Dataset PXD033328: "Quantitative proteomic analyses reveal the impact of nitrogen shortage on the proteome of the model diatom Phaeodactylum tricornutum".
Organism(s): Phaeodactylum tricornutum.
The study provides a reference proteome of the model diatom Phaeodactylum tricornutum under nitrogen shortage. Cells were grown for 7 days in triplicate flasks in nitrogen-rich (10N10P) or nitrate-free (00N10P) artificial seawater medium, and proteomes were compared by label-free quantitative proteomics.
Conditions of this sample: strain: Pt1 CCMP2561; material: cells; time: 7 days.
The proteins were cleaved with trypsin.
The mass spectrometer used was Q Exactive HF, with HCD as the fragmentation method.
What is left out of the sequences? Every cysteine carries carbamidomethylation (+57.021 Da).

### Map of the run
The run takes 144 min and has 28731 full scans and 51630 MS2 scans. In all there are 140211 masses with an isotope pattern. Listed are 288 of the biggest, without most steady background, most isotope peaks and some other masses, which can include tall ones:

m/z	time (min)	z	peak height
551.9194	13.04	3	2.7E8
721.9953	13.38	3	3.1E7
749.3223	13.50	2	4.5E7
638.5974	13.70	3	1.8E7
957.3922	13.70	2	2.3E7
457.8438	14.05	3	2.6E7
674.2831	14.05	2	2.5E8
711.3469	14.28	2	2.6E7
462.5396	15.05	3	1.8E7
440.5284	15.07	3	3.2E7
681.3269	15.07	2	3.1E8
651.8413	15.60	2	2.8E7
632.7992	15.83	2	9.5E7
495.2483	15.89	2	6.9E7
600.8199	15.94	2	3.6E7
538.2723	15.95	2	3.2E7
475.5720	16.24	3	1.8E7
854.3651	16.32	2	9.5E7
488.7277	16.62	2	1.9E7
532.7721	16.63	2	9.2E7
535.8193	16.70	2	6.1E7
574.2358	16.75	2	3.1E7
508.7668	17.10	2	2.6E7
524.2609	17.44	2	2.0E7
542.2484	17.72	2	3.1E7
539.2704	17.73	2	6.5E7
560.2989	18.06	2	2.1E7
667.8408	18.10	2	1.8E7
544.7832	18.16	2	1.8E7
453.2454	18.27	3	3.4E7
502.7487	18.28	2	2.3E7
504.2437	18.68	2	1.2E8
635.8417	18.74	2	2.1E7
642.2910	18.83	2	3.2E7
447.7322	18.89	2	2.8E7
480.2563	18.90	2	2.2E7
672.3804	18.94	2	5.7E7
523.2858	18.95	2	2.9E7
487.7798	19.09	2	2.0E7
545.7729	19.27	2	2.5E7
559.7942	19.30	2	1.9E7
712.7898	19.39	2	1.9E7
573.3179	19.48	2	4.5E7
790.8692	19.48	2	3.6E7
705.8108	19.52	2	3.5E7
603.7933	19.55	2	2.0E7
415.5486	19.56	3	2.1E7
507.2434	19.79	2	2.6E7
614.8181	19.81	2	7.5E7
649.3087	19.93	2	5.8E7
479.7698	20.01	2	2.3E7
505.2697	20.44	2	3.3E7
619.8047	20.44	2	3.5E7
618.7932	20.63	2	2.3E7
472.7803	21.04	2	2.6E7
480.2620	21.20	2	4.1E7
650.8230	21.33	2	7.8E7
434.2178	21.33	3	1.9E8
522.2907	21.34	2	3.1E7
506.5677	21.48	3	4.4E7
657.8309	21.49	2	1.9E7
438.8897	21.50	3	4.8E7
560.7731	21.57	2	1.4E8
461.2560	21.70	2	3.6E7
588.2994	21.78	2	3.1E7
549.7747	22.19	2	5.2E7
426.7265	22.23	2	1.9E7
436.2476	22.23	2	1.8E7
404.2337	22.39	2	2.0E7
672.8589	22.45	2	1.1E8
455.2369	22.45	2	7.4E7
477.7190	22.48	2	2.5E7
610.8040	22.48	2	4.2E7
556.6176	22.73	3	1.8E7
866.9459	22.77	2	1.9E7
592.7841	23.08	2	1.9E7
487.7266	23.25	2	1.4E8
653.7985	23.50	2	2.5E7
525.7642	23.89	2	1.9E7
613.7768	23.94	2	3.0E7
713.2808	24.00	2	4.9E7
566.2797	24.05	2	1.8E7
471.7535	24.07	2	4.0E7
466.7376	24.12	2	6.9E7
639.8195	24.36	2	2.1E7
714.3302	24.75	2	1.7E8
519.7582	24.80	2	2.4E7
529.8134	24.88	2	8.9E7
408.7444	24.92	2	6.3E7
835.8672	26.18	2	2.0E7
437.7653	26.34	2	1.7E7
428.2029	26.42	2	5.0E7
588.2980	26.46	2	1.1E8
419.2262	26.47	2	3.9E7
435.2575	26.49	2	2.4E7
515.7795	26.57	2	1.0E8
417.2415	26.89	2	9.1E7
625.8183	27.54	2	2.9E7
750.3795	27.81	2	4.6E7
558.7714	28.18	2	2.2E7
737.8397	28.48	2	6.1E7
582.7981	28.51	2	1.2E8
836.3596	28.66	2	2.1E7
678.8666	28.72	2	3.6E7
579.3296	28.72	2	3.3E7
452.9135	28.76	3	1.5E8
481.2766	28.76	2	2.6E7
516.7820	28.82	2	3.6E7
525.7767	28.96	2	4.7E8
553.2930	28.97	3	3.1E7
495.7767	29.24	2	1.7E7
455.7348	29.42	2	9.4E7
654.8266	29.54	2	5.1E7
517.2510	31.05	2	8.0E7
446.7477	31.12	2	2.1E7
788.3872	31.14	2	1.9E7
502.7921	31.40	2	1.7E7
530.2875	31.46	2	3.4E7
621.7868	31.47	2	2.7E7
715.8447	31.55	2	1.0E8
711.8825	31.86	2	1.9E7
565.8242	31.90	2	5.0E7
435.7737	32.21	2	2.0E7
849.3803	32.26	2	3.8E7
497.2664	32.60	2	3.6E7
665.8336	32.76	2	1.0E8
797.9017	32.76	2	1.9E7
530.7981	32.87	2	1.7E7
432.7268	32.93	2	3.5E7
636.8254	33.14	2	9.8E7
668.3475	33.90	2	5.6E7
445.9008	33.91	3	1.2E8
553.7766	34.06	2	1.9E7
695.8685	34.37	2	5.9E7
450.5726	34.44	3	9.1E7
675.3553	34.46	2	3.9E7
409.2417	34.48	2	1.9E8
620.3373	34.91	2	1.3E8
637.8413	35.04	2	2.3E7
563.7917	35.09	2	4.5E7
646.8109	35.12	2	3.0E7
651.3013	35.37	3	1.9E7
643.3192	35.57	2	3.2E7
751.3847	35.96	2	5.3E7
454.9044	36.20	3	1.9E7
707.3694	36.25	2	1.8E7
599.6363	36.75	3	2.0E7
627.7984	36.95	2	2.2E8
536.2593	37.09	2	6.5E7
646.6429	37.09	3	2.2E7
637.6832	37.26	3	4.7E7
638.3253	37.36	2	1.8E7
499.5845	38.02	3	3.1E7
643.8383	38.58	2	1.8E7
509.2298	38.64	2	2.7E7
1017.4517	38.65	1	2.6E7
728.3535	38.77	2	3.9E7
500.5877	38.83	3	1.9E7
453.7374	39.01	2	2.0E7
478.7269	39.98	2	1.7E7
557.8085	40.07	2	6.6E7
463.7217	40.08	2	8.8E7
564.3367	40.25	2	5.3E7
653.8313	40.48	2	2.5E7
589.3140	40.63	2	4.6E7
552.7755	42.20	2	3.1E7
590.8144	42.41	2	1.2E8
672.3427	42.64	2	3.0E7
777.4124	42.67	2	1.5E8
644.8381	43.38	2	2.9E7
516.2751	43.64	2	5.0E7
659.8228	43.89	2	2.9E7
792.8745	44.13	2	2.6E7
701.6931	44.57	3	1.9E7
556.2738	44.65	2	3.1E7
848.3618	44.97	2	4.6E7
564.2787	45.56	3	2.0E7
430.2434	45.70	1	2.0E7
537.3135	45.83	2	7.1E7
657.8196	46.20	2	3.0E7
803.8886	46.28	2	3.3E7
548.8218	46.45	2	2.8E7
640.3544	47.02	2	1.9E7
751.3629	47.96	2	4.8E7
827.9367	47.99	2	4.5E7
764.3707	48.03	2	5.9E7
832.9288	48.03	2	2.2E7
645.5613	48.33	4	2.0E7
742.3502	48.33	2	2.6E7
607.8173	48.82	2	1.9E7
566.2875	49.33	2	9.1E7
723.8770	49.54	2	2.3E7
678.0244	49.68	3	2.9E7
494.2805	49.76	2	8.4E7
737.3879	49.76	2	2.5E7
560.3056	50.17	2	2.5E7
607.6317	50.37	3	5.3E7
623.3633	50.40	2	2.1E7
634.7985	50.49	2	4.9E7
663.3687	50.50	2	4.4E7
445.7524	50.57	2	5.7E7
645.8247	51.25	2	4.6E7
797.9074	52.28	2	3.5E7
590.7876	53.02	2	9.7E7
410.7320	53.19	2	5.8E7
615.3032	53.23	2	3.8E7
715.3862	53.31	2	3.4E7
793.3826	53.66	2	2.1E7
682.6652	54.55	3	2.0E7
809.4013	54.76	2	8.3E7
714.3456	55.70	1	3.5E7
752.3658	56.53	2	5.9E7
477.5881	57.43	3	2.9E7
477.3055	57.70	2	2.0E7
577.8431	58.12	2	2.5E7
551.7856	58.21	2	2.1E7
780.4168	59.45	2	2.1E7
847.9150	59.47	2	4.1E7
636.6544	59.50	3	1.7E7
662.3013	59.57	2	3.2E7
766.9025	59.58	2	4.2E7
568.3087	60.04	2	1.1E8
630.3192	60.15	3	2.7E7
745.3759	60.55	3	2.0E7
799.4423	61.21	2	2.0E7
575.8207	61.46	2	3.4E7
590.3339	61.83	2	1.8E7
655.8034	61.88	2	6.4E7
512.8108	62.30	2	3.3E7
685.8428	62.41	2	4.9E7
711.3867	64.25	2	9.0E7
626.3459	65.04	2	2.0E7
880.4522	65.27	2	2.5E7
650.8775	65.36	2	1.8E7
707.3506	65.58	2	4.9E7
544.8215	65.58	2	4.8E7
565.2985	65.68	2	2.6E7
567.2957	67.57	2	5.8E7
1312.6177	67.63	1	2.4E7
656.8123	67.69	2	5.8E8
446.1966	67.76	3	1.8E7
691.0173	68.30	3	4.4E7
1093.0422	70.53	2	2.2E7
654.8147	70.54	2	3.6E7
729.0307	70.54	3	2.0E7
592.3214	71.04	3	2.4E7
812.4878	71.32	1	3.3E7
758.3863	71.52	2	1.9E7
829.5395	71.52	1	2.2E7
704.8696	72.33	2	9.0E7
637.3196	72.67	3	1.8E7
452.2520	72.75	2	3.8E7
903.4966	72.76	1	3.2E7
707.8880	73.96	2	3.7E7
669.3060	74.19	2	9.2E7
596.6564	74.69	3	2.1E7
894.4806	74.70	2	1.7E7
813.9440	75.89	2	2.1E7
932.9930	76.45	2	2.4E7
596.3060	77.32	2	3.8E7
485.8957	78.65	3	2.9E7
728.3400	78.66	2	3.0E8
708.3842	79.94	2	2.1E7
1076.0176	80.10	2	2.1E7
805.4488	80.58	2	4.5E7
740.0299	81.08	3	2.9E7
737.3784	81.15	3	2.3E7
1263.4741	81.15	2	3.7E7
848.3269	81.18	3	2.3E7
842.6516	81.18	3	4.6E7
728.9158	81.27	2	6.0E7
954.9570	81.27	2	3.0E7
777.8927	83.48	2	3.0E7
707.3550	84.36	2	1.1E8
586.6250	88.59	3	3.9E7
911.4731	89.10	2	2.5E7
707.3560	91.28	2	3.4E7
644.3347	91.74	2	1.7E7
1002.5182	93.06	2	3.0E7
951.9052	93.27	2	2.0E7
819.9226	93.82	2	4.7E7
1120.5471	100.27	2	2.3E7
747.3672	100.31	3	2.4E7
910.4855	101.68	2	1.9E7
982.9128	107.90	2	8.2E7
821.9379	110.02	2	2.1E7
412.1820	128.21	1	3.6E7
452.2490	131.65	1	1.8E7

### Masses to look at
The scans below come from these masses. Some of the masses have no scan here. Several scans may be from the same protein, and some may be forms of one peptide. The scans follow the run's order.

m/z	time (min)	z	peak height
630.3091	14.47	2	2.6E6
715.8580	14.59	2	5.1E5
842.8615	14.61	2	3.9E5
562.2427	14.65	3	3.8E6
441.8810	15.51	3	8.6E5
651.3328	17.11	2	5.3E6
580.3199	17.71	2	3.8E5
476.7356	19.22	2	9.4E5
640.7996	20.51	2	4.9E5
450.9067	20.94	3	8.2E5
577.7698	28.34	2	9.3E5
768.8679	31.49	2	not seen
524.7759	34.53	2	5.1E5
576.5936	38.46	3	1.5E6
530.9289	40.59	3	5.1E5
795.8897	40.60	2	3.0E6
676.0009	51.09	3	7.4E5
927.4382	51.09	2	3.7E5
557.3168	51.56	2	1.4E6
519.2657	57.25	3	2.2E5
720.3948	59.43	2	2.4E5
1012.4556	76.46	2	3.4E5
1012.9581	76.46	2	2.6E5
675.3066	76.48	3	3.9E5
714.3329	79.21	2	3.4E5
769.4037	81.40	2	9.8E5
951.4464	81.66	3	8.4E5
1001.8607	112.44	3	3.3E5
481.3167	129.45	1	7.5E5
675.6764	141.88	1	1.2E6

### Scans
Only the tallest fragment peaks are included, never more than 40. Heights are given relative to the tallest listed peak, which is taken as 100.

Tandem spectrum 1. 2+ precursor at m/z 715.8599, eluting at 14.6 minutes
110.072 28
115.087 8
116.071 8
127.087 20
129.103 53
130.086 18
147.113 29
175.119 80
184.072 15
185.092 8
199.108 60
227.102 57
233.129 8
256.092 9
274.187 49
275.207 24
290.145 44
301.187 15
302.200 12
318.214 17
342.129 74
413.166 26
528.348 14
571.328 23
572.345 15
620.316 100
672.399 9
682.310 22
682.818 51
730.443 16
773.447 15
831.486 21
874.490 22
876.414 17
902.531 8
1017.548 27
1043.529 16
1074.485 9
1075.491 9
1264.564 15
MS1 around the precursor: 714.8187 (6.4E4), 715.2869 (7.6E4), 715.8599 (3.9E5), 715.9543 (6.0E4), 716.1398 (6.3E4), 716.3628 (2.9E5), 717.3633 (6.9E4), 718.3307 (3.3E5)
Shortlist: no peptide assigned

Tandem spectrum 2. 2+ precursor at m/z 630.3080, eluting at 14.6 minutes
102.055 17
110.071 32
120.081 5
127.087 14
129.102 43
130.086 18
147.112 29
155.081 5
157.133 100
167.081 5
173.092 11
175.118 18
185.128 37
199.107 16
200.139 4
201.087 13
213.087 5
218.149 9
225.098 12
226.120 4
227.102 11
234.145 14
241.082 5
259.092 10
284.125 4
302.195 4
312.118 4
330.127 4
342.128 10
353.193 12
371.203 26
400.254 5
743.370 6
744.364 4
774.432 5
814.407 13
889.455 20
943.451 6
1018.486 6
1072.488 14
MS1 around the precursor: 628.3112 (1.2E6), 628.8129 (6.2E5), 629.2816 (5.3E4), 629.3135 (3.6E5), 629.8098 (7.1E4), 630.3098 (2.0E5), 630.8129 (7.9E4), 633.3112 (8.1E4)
Shortlist:
#1 GSPEDATTTGPVK | 0.90
Source protein: CRC domain-containing protein (PHATRDRAFT_42794, B7FPK1)
Fragment matches: 129.10 -> y1-H2O, 147.11 -> y1, 889.46 -> y9, 130.09 -> y1-NH3, 102.06 -> imm E, 1018.49 -> y10, 400.25 -> y4, 774.43 -> y8

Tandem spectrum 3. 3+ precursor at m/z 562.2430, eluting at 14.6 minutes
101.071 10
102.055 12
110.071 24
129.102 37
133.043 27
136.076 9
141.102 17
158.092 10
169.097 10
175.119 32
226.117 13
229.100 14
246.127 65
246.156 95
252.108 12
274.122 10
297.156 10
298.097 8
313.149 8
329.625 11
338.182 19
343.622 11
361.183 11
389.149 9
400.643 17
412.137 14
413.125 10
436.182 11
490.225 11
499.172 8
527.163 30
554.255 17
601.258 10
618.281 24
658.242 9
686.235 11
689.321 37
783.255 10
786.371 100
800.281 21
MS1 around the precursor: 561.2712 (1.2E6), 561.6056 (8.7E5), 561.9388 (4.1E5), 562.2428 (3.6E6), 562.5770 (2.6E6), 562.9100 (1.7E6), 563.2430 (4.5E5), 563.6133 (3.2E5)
Shortlist:
#1 CLDCHNVPAQEDAR | 0.99
Source protein: CRC domain-containing protein (PHATRDRAFT_42794, B7FPK1)
Fragment matches: 786.37 -> y7, 246.16 -> y2, 246.13 -> a2, 689.32 -> y6, 175.12 -> y1, 527.16 -> internal-DCHN, 133.04 -> a1, 618.28 -> y5, 110.07 -> imm H, 800.28 -> b6, 400.64 -> b6^2, 141.10 -> internal-PA-CO, 412.14 -> internal-CHN, 252.11 -> internal-HN, 102.06 -> imm E, 686.24 -> b5, 361.18 -> y3, 490.23 -> y4, 343.62 -> b5^2, 413.13 -> internal-DCH, 601.26 -> y5-NH3, 274.12 -> b2, 783.26 -> b6-NH3, 101.07 -> imm Q, 169.10 -> internal-PA, 158.09 -> y1-NH3, 297.16 -> internal-PAQ, 389.15 -> b3, 658.24 -> a5, 298.10 -> internal-CH

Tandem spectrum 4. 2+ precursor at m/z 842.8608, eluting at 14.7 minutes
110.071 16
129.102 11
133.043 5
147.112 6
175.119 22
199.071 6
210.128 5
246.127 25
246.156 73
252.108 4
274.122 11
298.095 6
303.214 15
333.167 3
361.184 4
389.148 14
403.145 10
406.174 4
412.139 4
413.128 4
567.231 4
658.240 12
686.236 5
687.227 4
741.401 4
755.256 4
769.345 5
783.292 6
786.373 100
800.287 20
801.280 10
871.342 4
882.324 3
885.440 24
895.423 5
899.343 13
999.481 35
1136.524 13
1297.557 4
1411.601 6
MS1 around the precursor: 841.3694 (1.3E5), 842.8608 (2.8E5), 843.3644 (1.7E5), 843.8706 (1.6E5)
Same neutral mass as scan 3, in a different charge state and at about the same time. Recurring here: scan 3's b2, b3, b5, b6, y1, y2, y3 and y7.
Shortlist:
#1 CLDCHNVPAQEDAR | 0.99
Source protein: CRC domain-containing protein (PHATRDRAFT_42794, B7FPK1)
Fragment matches: 786.37 -> y7, 246.16 -> y2, 999.48 -> y9, 246.13 -> a2, 885.44 -> y8, 175.12 -> y1, 800.29 -> b6, 110.07 -> imm H, 389.15 -> b3, 899.34 -> b7, 658.24 -> a5, 274.12 -> b2, 298.10 -> internal-CH, 1411.60 -> y12, 769.35 -> y7-NH3, 133.04 -> a1, 686.24 -> b5, 361.18 -> y3, 412.14 -> internal-CHN, 252.11 -> internal-HN, 882.32 -> b7-NH3

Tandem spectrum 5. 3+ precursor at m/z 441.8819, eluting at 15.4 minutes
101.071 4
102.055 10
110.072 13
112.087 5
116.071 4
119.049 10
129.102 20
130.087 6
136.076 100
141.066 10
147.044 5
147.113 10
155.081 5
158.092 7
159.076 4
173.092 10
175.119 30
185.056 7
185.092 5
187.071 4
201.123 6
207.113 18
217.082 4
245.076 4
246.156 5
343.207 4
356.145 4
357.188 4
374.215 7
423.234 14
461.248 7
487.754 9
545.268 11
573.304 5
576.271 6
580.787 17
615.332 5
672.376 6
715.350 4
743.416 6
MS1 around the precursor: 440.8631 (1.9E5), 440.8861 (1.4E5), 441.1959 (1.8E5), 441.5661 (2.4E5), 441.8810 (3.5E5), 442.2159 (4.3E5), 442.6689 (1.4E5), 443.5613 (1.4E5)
Shortlist:
#1 YADELRDTANR | 0.99
Source protein: Fructose-bisphosphate aldolase (FbaC5, B7GE67)
Fragment matches: 136.08 -> imm Y, 175.12 -> y1, 207.11 -> a2, 580.79 -> y10^2, 423.23 -> y7^2, 545.27 -> y9^2, 173.09 -> internal-TA, 102.06 -> imm E, 487.75 -> y8^2, 461.25 -> y4, 158.09 -> y1-NH3, 576.27 -> y5, 112.09 -> imm R-NH3, 155.08 -> internal-TA-H2O, 217.08 -> internal-DT, 159.08 -> internal-AD-CO, 187.07 -> internal-AD, 715.35 -> y6-NH3, 245.08 -> internal-DE

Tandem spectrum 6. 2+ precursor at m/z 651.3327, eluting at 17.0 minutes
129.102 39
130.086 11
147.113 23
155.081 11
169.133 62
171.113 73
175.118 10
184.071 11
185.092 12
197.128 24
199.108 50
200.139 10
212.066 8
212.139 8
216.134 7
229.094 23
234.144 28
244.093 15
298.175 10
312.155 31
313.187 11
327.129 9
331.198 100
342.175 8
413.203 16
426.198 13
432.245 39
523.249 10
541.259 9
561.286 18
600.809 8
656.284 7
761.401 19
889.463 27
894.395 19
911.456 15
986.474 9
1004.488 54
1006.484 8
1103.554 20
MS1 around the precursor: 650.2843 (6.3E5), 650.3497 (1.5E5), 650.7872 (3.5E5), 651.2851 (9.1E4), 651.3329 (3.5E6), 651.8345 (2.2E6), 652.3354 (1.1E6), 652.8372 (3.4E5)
Shortlist:
#1 TPVDGATVETPSK | 0.99
Source protein: CRC domain-containing protein (PHATRDRAFT_42794, B7FPK1)
Fragment matches: 331.20 -> y3, 171.11 -> a2, 169.13 -> internal-PV-CO, 1004.49 -> y10, 199.11 -> b2, 432.25 -> y4, 129.10 -> y1-H2O, 312.16 -> internal-PVD, 234.14 -> y2, 889.46 -> y9, 197.13 -> internal-PV, 147.11 -> y1, 1103.55 -> y11, 761.40 -> y7, 561.29 -> y5, 413.20 -> b4, 244.09 -> internal-DGA, 185.09 -> internal-PS, 313.19 -> y3-H2O, 130.09 -> y1-NH3, 298.18 -> b3, 523.25 -> b6-H2O, 986.47 -> y10-H2O, 541.26 -> b6, 600.81 -> y12^2, 216.13 -> y2-H2O

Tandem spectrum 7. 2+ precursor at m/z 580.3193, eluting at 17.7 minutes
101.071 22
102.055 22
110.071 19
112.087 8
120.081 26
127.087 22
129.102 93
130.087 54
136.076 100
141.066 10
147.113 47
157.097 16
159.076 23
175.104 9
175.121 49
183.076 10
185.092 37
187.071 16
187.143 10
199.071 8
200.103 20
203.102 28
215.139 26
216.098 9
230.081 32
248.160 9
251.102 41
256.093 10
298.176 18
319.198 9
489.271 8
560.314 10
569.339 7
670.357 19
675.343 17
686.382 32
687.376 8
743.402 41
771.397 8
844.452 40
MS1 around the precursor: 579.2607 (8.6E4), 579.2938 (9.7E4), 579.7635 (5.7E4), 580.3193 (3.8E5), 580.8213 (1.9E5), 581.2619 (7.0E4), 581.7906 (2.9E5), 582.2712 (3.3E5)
Shortlist:
#1 TTITGPGNVATK | 0.99
Source protein: Extradiol ring-cleavage dioxygenase class III enzyme subunit B domain-containing protein (PHATRDRAFT_48032, B7G5R0)
Fragment matches: 129.10 -> y1-H2O, 130.09 -> y1-NH3, 147.11 -> y1, 743.40 -> y8, 844.45 -> y9, 185.09 -> b2-H2O, 686.38 -> y7, 203.10 -> b2, 298.18 -> b3-H2O, 248.16 -> y2, 319.20 -> y3

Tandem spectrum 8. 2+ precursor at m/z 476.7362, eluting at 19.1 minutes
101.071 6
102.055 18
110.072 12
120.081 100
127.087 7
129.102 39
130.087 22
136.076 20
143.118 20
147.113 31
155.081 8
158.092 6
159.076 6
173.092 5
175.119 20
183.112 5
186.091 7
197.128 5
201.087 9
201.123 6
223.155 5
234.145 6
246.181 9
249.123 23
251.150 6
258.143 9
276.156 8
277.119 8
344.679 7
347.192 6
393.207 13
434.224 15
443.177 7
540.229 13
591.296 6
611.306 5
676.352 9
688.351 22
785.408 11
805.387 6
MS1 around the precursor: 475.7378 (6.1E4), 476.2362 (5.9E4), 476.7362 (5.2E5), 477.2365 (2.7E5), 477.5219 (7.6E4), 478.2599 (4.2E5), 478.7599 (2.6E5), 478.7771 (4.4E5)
Shortlist:
#1 FEEISAEK | 0.99
Source protein: T-complex protein 1 subunit epsilon (PHATRDRAFT_21430, B7G2T8)
Fragment matches: 120.08 -> imm F, 129.10 -> y1-H2O, 147.11 -> y1, 249.12 -> a2, 130.09 -> y1-NH3, 102.06 -> imm E, 434.22 -> y4, 258.14 -> y2-H2O, 201.09 -> internal-AE, 676.35 -> y6, 277.12 -> b2, 276.16 -> y2, 347.19 -> y3, 201.12 -> internal-IS, 805.39 -> y7, 159.08 -> internal-SA, 173.09 -> internal-AE-CO, 183.11 -> internal-IS-H2O

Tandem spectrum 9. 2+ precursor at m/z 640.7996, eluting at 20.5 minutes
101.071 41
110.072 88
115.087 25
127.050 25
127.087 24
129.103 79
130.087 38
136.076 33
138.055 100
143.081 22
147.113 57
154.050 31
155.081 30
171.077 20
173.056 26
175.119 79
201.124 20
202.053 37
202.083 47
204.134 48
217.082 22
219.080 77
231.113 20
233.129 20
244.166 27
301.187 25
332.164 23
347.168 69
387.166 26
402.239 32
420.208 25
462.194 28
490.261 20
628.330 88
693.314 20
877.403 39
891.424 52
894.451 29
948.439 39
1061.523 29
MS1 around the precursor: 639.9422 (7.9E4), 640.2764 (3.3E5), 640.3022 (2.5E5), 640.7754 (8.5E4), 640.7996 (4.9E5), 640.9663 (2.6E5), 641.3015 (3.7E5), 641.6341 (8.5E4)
Shortlist:
#1 (-17.03)-QFQEHPETGPK | 0.99
Source protein: Serine aminopeptidase S33 domain-containing protein (PHATRDRAFT_43352, B7FRY8)
Fragment matches: 110.07 -> imm H, 628.33 -> y6, 129.10 -> y1-H2O, 147.11 -> y1, 101.07 -> imm Q, 877.40 -> y8-NH3, 130.09 -> y1-NH3, 402.24 -> y4, 244.17 -> y2, 387.17 -> b3, 301.19 -> y3, 231.11 -> a2

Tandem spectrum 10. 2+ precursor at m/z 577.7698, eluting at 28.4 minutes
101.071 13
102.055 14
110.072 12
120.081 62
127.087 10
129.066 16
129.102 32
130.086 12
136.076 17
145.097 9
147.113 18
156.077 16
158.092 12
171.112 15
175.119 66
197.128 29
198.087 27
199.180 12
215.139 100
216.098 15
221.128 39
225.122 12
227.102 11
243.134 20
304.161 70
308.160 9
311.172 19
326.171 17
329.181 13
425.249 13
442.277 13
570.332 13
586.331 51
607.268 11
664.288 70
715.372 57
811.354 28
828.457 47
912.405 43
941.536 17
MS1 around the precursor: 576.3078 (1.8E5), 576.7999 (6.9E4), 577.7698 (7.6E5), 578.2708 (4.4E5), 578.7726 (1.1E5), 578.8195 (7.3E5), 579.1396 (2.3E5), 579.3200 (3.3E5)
Shortlist:
#1 EITFGTSDER | 0.99
Source protein: T-complex protein 1 subunit epsilon (PHATRDRAFT_21430, B7G2T8)
Fragment matches: 215.14 -> a2, 304.16 -> y2, 664.29 -> y6, 175.12 -> y1, 120.08 -> imm F, 912.41 -> y8, 811.35 -> y7, 243.13 -> b2, 326.17 -> b3-H2O, 102.06 -> a1, 225.12 -> b2-H2O, 158.09 -> y1-NH3, 607.27 -> y5

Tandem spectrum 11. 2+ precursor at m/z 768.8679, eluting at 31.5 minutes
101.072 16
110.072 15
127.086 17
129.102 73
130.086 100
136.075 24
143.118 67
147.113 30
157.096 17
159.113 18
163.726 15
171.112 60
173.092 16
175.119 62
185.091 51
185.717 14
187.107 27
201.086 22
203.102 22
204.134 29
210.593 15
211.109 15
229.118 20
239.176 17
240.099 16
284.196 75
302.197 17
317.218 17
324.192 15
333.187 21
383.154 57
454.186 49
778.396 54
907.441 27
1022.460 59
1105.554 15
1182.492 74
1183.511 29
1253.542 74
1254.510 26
Shortlist:
#1 GLLACDESTGTVGTR | 0.99
Source protein: Fructose-bisphosphate aldolase (FbaC5, B7GE67)
Fragment matches: 284.20 -> b3, 1182.49 -> y11, 1253.54 -> y12, 129.10 -> internal-VG-CO, 143.12 -> a2, 175.12 -> y1, 171.11 -> b2, 1022.46 -> y10, 778.40 -> y8, 907.44 -> y9, 333.19 -> y3, 157.10 -> internal-VG

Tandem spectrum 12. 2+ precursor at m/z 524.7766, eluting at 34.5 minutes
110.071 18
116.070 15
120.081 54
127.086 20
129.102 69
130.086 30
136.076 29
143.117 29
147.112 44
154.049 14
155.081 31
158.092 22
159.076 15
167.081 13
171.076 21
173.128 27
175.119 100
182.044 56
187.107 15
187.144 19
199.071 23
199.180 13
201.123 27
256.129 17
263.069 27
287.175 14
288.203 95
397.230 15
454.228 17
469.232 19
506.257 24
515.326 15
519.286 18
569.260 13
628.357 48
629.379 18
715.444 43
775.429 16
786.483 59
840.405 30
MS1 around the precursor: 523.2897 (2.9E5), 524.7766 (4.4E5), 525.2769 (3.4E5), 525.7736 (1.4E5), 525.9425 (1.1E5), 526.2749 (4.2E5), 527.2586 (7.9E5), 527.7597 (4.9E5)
Shortlist:
#1 DM(+15.99)ASIQLVR | 0.99
Source protein: Protein-serine/threonine kinase (PHATRDRAFT_50961, B7G0X2)
Fragment matches: 175.12 -> y1, 786.48 -> y7, 715.44 -> y6, 263.07 -> b2, 199.07 -> b2-CH4SO, 158.09 -> y1-NH3, 515.33 -> y4

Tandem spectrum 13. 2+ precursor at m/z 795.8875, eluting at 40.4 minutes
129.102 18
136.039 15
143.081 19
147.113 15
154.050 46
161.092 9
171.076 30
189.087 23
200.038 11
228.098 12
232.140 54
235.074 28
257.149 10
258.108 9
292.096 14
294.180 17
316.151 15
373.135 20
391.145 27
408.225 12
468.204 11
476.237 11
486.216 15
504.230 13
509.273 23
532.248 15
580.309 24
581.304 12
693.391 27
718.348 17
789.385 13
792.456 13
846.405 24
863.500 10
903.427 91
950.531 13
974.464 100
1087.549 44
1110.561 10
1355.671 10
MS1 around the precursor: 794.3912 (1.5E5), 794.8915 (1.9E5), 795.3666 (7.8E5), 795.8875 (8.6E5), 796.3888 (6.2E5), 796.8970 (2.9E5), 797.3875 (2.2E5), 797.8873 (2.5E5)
Shortlist:
#1 STSDLLAGGASVANDGR | 0.99
Source protein: CRC domain-containing protein (PHATRDRAFT_42794, B7FPK1)
Fragment matches: 974.46 -> y11, 903.43 -> y10, 232.14 -> y2, 1087.55 -> y12, 171.08 -> b2-H2O, 391.15 -> b4, 846.41 -> y9, 189.09 -> b2, 373.14 -> b4-H2O, 718.35 -> y7, 486.22 -> b5-H2O, 532.25 -> y5, 316.15 -> internal-SDL, 789.39 -> y8, 504.23 -> b5, 476.24 -> a5, 161.09 -> a2, 258.11 -> b3-H2O
Likely also present: SM(+15.99)GSTCSAVLATNFK, charge 2, m/z 795.36; its peaks: 147.11 -> y1, 235.07 -> b2, 292.10 -> b3, 294.18 -> y2, 408.23 -> y3, 509.27 -> y4, 580.31 -> y5, 693.39 -> y6, 792.46 -> y7, 863.50 -> y8, 950.53 -> y9, 1110.56 -> y10

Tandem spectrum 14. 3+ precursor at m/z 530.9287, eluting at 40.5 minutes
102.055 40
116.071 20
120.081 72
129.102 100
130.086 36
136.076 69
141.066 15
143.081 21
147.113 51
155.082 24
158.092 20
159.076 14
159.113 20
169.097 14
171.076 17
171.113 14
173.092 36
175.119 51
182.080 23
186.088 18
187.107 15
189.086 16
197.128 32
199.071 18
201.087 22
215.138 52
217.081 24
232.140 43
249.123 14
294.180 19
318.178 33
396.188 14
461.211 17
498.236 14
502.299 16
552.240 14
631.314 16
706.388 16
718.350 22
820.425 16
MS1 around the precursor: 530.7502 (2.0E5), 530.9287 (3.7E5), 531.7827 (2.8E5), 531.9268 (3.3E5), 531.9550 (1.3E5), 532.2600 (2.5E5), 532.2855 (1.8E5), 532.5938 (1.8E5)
Same neutral mass as scan 13, at another charge and at about the same time. Recurring here: scan 13's b2, y2 and y7.
Shortlist:
#1 STSDLLAGGASVANDGR | 0.90
Source protein: CRC domain-containing protein (PHATRDRAFT_42794, B7FPK1)
Fragment matches: 175.12 -> y1, 232.14 -> y2, 718.35 -> y7, 158.09 -> y1-NH3, 461.21 -> y4, 171.08 -> b2-H2O, 631.31 -> y6, 189.09 -> b2

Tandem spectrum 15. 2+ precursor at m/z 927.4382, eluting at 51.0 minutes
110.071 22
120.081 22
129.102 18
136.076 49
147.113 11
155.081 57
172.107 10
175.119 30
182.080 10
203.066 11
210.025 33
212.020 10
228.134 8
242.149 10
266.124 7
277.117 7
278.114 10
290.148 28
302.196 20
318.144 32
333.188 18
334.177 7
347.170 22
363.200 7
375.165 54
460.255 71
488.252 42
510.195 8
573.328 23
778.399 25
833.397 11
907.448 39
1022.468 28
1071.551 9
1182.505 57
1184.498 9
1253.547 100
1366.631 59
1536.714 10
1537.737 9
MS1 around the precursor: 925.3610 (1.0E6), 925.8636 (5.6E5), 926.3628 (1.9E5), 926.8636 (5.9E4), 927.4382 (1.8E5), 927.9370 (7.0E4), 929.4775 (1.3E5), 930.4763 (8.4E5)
Relative to scan 11, the neutral mass is about 317.14 Da heavier. The peaks in common include scan 11's y1, y3, y8, y9, y10, y11 and y12. Moved by the same mass: that scan's b2 to 488.25 (b5 here).
Shortlist:
#1 PGYGLLACDESTGTVGTR | 0.99
Source protein: Fructose-bisphosphate aldolase (FbaC5, B7GE67)
Fragment matches: 1253.55 -> y12, 460.26 -> a5, 1366.63 -> y13, 1182.51 -> y11, 155.08 -> b2, 375.17 -> b4, 136.08 -> imm Y, 488.25 -> b5, 907.45 -> y9, 318.14 -> b3, 175.12 -> y1, 290.15 -> a3, 1022.47 -> y10, 778.40 -> y8, 347.17 -> a4, 333.19 -> y3, 278.11 -> internal-GYG, 1536.71 -> y15, 334.18 -> internal-YGL

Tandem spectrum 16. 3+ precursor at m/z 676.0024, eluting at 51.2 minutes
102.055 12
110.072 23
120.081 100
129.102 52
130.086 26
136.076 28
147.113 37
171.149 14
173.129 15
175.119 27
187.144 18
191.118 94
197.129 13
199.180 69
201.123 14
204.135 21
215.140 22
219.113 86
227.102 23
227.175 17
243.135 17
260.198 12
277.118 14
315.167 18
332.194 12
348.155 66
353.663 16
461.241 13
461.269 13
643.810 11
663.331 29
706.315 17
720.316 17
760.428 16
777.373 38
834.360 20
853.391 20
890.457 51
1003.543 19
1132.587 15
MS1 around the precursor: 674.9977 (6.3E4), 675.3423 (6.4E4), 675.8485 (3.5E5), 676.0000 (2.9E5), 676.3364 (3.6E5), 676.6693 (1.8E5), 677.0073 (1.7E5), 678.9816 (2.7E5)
Shortlist:
#1 ILPEVHDQFLNSGDEQGK | 0.90
Source protein: Glucokinase (PTTT1_LOCUS22872, A0A8J9X3H7)
Fragment matches: 120.08 -> imm F, 199.18 -> a2, 129.10 -> y1-H2O, 147.11 -> y1, 130.09 -> y1-NH3, 110.07 -> imm H, 204.14 -> y2, 834.36 -> y8, 315.17 -> y3-NH3, 706.32 -> internal-PEVHDQ, 227.18 -> b2, 720.32 -> y7, 102.06 -> imm E, 332.19 -> y3
Likely also present: AFEILNSDSQVK, charge 2, m/z 675.85; its peaks: 219.11 -> b2, 348.16 -> b3, 461.24 -> b4, 461.27 -> y4, 663.33 -> y6, 777.37 -> y7, 890.46 -> y8, 1003.54 -> y9, 1132.59 -> y10

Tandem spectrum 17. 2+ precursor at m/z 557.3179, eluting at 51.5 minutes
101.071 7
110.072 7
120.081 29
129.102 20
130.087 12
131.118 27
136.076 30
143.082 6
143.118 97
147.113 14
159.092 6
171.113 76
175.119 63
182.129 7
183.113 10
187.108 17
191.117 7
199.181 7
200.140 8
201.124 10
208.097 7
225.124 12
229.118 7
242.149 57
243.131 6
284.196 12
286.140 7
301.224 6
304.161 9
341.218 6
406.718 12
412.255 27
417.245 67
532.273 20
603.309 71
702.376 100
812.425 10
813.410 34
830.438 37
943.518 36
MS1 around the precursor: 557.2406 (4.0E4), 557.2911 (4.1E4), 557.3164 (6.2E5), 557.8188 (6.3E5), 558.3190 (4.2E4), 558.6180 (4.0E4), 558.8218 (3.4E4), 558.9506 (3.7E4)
Shortlist:
#1 AVLQVADLER | 0.99
Source protein: T-complex protein 1 subunit epsilon (PHATRDRAFT_21430, B7G2T8)
Fragment matches: 702.38 -> y6, 143.12 -> a2, 171.11 -> b2, 603.31 -> y5, 417.25 -> y3, 175.12 -> y1, 242.15 -> internal-LQ, 830.44 -> y7, 943.52 -> y8, 813.41 -> y7-NH3, 412.26 -> b4, 532.27 -> y4, 406.72 -> y7-H2O^2, 284.20 -> b3, 225.12 -> internal-LE-H2O, 201.12 -> internal-DL-CO, 812.43 -> y7-H2O, 304.16 -> y2, 229.12 -> internal-DL, 286.14 -> internal-VAD, 101.07 -> imm Q, 341.22 -> internal-VLQ, 243.13 -> internal-LE

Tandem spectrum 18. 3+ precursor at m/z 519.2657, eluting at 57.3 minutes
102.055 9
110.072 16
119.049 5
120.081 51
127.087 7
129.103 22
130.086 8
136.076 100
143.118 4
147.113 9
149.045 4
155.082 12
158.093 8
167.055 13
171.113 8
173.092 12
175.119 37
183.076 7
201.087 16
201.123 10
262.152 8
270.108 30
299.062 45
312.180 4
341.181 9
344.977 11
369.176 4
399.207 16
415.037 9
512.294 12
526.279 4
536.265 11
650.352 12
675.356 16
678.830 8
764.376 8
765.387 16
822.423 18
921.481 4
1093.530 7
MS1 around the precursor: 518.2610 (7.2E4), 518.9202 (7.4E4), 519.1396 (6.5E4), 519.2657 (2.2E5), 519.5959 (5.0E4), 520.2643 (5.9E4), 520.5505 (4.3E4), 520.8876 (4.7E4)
Shortlist:
#1 FADTVTGVDQYAIR | 0.90
Source protein: T-complex protein 1 subunit epsilon (PHATRDRAFT_21430, B7G2T8)
Fragment matches: 136.08 -> imm Y, 120.08 -> imm F, 175.12 -> y1, 765.39 -> y6, 650.35 -> y5, 158.09 -> y1-NH3, 921.48 -> y8

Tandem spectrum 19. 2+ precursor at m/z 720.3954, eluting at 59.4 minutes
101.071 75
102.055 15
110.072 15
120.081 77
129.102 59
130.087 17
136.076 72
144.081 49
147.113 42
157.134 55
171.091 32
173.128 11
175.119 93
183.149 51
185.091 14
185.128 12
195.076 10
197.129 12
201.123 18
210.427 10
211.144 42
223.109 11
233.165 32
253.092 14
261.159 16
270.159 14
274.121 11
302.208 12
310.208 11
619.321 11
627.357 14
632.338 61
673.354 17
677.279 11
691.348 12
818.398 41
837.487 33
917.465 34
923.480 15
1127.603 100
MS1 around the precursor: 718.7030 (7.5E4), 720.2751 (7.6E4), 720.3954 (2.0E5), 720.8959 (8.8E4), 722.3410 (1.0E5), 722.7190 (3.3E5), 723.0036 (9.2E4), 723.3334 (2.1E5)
Shortlist:
#1 ALQPIVADISQER | 0.99
Source protein: YbaK/aminoacyl-tRNA synthetase-associated domain-containing protein (PTTT1_LOCUS49596, A0A8J9X837)
Fragment matches: 1127.60 -> y10, 175.12 -> y1, 101.07 -> imm Q, 632.34 -> y5, 157.13 -> a2, 818.40 -> y7, 917.47 -> y8, 102.06 -> imm E, 185.13 -> b2

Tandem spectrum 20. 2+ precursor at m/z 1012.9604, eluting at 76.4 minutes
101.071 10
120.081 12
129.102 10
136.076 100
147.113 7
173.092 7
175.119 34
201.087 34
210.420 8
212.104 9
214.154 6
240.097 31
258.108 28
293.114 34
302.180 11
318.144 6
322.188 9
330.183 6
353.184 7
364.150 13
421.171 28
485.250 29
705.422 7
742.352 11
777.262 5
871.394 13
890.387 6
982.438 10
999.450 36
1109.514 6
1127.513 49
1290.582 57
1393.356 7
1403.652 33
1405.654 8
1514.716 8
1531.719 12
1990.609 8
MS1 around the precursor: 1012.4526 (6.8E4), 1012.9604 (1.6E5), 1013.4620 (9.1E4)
Shortlist:
#1 EAYEQLYQQEQEYFR with an M+1 precursor | 0.99
Source protein: T-complex protein 1 subunit epsilon (PHATRDRAFT_21430, B7G2T8)
Fragment matches: 136.08 -> imm Y, 1290.58 -> y9, 1127.51 -> y8, 999.45 -> y7, 293.11 -> internal-YE, 201.09 -> b2, 175.12 -> y1, 1403.65 -> y10, 240.10 -> internal-EQ-H2O, 485.25 -> y3, 421.17 -> internal-YEQ, 258.11 -> internal-EQ, 364.15 -> b3, 871.39 -> y6, 120.08 -> imm F, 1531.72 -> y11, 742.35 -> y5, 101.07 -> imm Q, 322.19 -> y2, 173.09 -> a2

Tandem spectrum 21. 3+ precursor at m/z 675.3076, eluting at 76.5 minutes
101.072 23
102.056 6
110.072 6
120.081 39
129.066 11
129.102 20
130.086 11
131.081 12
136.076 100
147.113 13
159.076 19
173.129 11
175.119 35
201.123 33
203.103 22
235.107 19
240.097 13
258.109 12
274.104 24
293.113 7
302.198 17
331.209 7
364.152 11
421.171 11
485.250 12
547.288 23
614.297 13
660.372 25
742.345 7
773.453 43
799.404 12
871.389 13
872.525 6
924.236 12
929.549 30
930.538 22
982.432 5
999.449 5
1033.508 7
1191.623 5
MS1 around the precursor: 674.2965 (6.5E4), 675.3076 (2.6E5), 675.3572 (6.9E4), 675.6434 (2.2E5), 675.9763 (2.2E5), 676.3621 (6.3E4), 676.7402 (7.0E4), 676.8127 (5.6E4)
Shortlist:
#1 EAYEQLYQQEQEYFR | 0.98
Source protein: T-complex protein 1 subunit epsilon (PHATRDRAFT_21430, B7G2T8)
Fragment matches: 136.08 -> imm Y, 120.08 -> imm F, 175.12 -> y1, 101.07 -> imm Q, 871.39 -> y6, 614.30 -> y4, 485.25 -> y3, 421.17 -> internal-YEQ, 364.15 -> b3, 742.35 -> y5, 102.06 -> a1, 982.43 -> y7-NH3, 999.45 -> y7

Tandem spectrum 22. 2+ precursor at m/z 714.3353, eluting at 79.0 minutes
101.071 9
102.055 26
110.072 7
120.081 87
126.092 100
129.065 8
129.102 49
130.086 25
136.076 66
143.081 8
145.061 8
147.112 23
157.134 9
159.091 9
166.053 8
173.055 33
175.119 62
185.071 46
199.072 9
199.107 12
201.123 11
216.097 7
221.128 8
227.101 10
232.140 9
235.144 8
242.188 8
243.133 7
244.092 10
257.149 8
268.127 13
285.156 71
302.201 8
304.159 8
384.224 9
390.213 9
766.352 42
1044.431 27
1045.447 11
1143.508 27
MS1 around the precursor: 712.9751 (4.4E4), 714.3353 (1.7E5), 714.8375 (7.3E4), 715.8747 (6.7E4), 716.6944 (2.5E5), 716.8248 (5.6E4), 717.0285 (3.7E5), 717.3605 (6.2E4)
Shortlist:
#1 (+42.01)-NKVYDWFEER | 0.95
Source protein: Cytochrome b6 (petB, A0T0B8)
Fragment matches: 120.08 -> imm F, 285.16 -> b2, 136.08 -> imm Y, 175.12 -> y1, 766.35 -> y5, 1044.43 -> y7, 1143.51 -> y8, 102.06 -> imm E, 268.13 -> b2-NH3, 159.09 -> imm W, 384.22 -> b3, 304.16 -> y2, 129.07 -> a1

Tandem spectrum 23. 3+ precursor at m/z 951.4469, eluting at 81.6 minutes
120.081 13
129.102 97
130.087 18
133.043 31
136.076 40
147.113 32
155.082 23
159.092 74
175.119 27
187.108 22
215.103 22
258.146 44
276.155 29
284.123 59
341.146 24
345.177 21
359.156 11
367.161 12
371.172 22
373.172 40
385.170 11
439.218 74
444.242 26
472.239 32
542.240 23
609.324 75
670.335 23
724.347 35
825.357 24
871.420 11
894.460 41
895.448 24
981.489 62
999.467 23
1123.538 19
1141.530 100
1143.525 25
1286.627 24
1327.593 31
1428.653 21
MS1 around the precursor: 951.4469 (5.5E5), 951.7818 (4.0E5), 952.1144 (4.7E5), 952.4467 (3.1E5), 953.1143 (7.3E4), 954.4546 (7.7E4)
Shortlist:
#1 VDSGLKPLCGGGPGETWCSGLDGLYEK | 0.99
Source protein: Fructose-bisphosphate aldolase (FbaC5, B7GE67)
Fragment matches: 1141.53 -> y10, 129.10 -> y1-H2O, 609.32 -> y5, 159.09 -> imm W, 439.22 -> y3, 981.49 -> y9, 284.12 -> b3-H2O, 258.15 -> y2-H2O, 894.46 -> y8, 136.08 -> imm Y, 373.17 -> internal-DSGL, 724.35 -> y6, 472.24 -> b5, 147.11 -> y1, 1327.59 -> y11, 133.04 -> imm C(cam), 276.16 -> y2, 444.24 -> a5, 341.15 -> b4-H2O, 542.24 -> internal-PLCGGG, 155.08 -> internal-GP, 187.11 -> a2, 371.17 -> internal-PLC, 215.10 -> b2, 1428.65 -> y12, 130.09 -> y1-NH3, 359.16 -> b4, 385.17 -> internal-PGET

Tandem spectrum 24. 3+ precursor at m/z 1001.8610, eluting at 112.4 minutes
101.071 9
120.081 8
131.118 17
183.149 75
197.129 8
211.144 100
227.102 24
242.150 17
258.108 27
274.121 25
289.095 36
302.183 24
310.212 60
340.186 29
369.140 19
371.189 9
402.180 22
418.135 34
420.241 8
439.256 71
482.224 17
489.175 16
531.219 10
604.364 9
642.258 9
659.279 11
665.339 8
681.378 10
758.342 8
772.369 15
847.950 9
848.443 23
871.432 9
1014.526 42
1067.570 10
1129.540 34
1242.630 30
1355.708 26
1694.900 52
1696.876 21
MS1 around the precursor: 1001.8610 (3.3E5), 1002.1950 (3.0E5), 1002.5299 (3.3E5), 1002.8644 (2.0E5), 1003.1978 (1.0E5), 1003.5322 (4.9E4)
Shortlist:
#1 ICQEAGLVPIVEPEILIDGTHDLATTAK | 0.90
Source protein: Fructose-bisphosphate aldolase (FbaC5, B7GE67)
Fragment matches: 439.26 -> internal-PIVE, 310.21 -> internal-LVP, 1694.90 -> y16, 1014.53 -> y10, 418.14 -> internal-CQE, 1129.54 -> y11, 1242.63 -> y12, 340.19 -> internal-PEI, 258.11 -> internal-EAG, 1355.71 -> y13, 274.12 -> b2, 402.18 -> b3, 242.15 -> internal-AGL, 489.18 -> internal-CQEA, 772.37 -> b7, 659.28 -> b6, 681.38 -> internal-PEILID, 531.22 -> b4, 101.07 -> imm Q, 847.95 -> y16^2, 371.19 -> internal-EAGL, 604.36 -> y6, 871.43 -> b8, 642.26 -> b6-NH3, 420.24 -> y4

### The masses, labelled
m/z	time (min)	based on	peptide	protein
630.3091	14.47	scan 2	GSPEDATTTGPVK	CRC domain-containing protein (B7FPK1)
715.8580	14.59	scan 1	unlabelled	-
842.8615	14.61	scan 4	CLDCHNVPAQEDAR	CRC domain-containing protein (B7FPK1)
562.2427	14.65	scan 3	CLDCHNVPAQEDAR	CRC domain-containing protein (B7FPK1)
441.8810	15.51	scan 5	YADELRDTANR	FbaC5
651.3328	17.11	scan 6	TPVDGATVETPSK	CRC domain-containing protein (B7FPK1)
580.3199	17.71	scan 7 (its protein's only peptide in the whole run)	TTITGPGNVATK	Extradiol ring-cleavage dioxygenase class III enzyme subunit B domain-containing protein (B7G5R0) (rests on one peptide)
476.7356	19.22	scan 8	FEEISAEK	T-complex protein 1 subunit epsilon (B7G2T8)
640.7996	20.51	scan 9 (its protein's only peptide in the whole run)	(-17.03)-QFQEHPETGPK	Serine aminopeptidase S33 domain-containing protein (B7FRY8) (rests on one peptide)
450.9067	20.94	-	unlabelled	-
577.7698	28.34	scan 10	EITFGTSDER	T-complex protein 1 subunit epsilon (B7G2T8)
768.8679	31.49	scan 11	GLLACDESTGTVGTR	FbaC5
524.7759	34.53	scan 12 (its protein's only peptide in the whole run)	DM(+15.99)ASIQLVR	Protein-serine/threonine kinase (B7G0X2) (rests on one peptide)
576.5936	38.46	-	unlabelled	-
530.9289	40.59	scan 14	STSDLLAGGASVANDGR	CRC domain-containing protein (B7FPK1)
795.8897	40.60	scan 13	STSDLLAGGASVANDGR	CRC domain-containing protein (B7FPK1)
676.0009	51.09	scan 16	ILPEVHDQFLNSGDEQGK	Glucokinase (A0A8J9X3H7)
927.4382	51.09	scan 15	PGYGLLACDESTGTVGTR	FbaC5
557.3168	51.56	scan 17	AVLQVADLER	T-complex protein 1 subunit epsilon (B7G2T8)
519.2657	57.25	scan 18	FADTVTGVDQYAIR	T-complex protein 1 subunit epsilon (B7G2T8)
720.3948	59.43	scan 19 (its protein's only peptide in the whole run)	ALQPIVADISQER	YbaK/aminoacyl-tRNA synthetase-associated domain-containing protein (A0A8J9X837) (rests on one peptide)
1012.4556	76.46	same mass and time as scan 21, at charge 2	EAYEQLYQQEQEYFR	T-complex protein 1 subunit epsilon (B7G2T8)
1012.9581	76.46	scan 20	EAYEQLYQQEQEYFR with an M+1 precursor	T-complex protein 1 subunit epsilon (B7G2T8)
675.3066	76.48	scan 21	EAYEQLYQQEQEYFR	T-complex protein 1 subunit epsilon (B7G2T8)
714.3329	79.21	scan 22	(+42.01)-NKVYDWFEER	petB
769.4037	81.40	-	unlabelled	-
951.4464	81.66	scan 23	VDSGLKPLCGGGPGETWCSGLDGLYEK	FbaC5
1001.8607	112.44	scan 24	ICQEAGLVPIVEPEILIDGTHDLATTAK	FbaC5
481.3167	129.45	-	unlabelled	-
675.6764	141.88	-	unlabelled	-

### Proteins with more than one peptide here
- Scans 2, 3, 4, 6, 13 and 14: 4 peptides of CRC domain-containing protein (PHATRDRAFT_42794, B7FPK1). These scans cover residues 179-195, 244-257, 279-291 and 412-424 of its 490 residues.
- Scans 5, 11, 15, 23 and 24: 5 peptides of Fructose-bisphosphate aldolase (FbaC5, B7GE67). These scans cover residues 49-59, 63-80, 145-171 and 216-243 of its 401 residues.
- Scans 8, 10, 17, 18, 20 and 21: 5 peptides of T-complex protein 1 subunit epsilon (PHATRDRAFT_21430, B7G2T8). These scans cover residues 188-197, 268-282, 341-348, 357-366 and 432-445 of its 541 residues.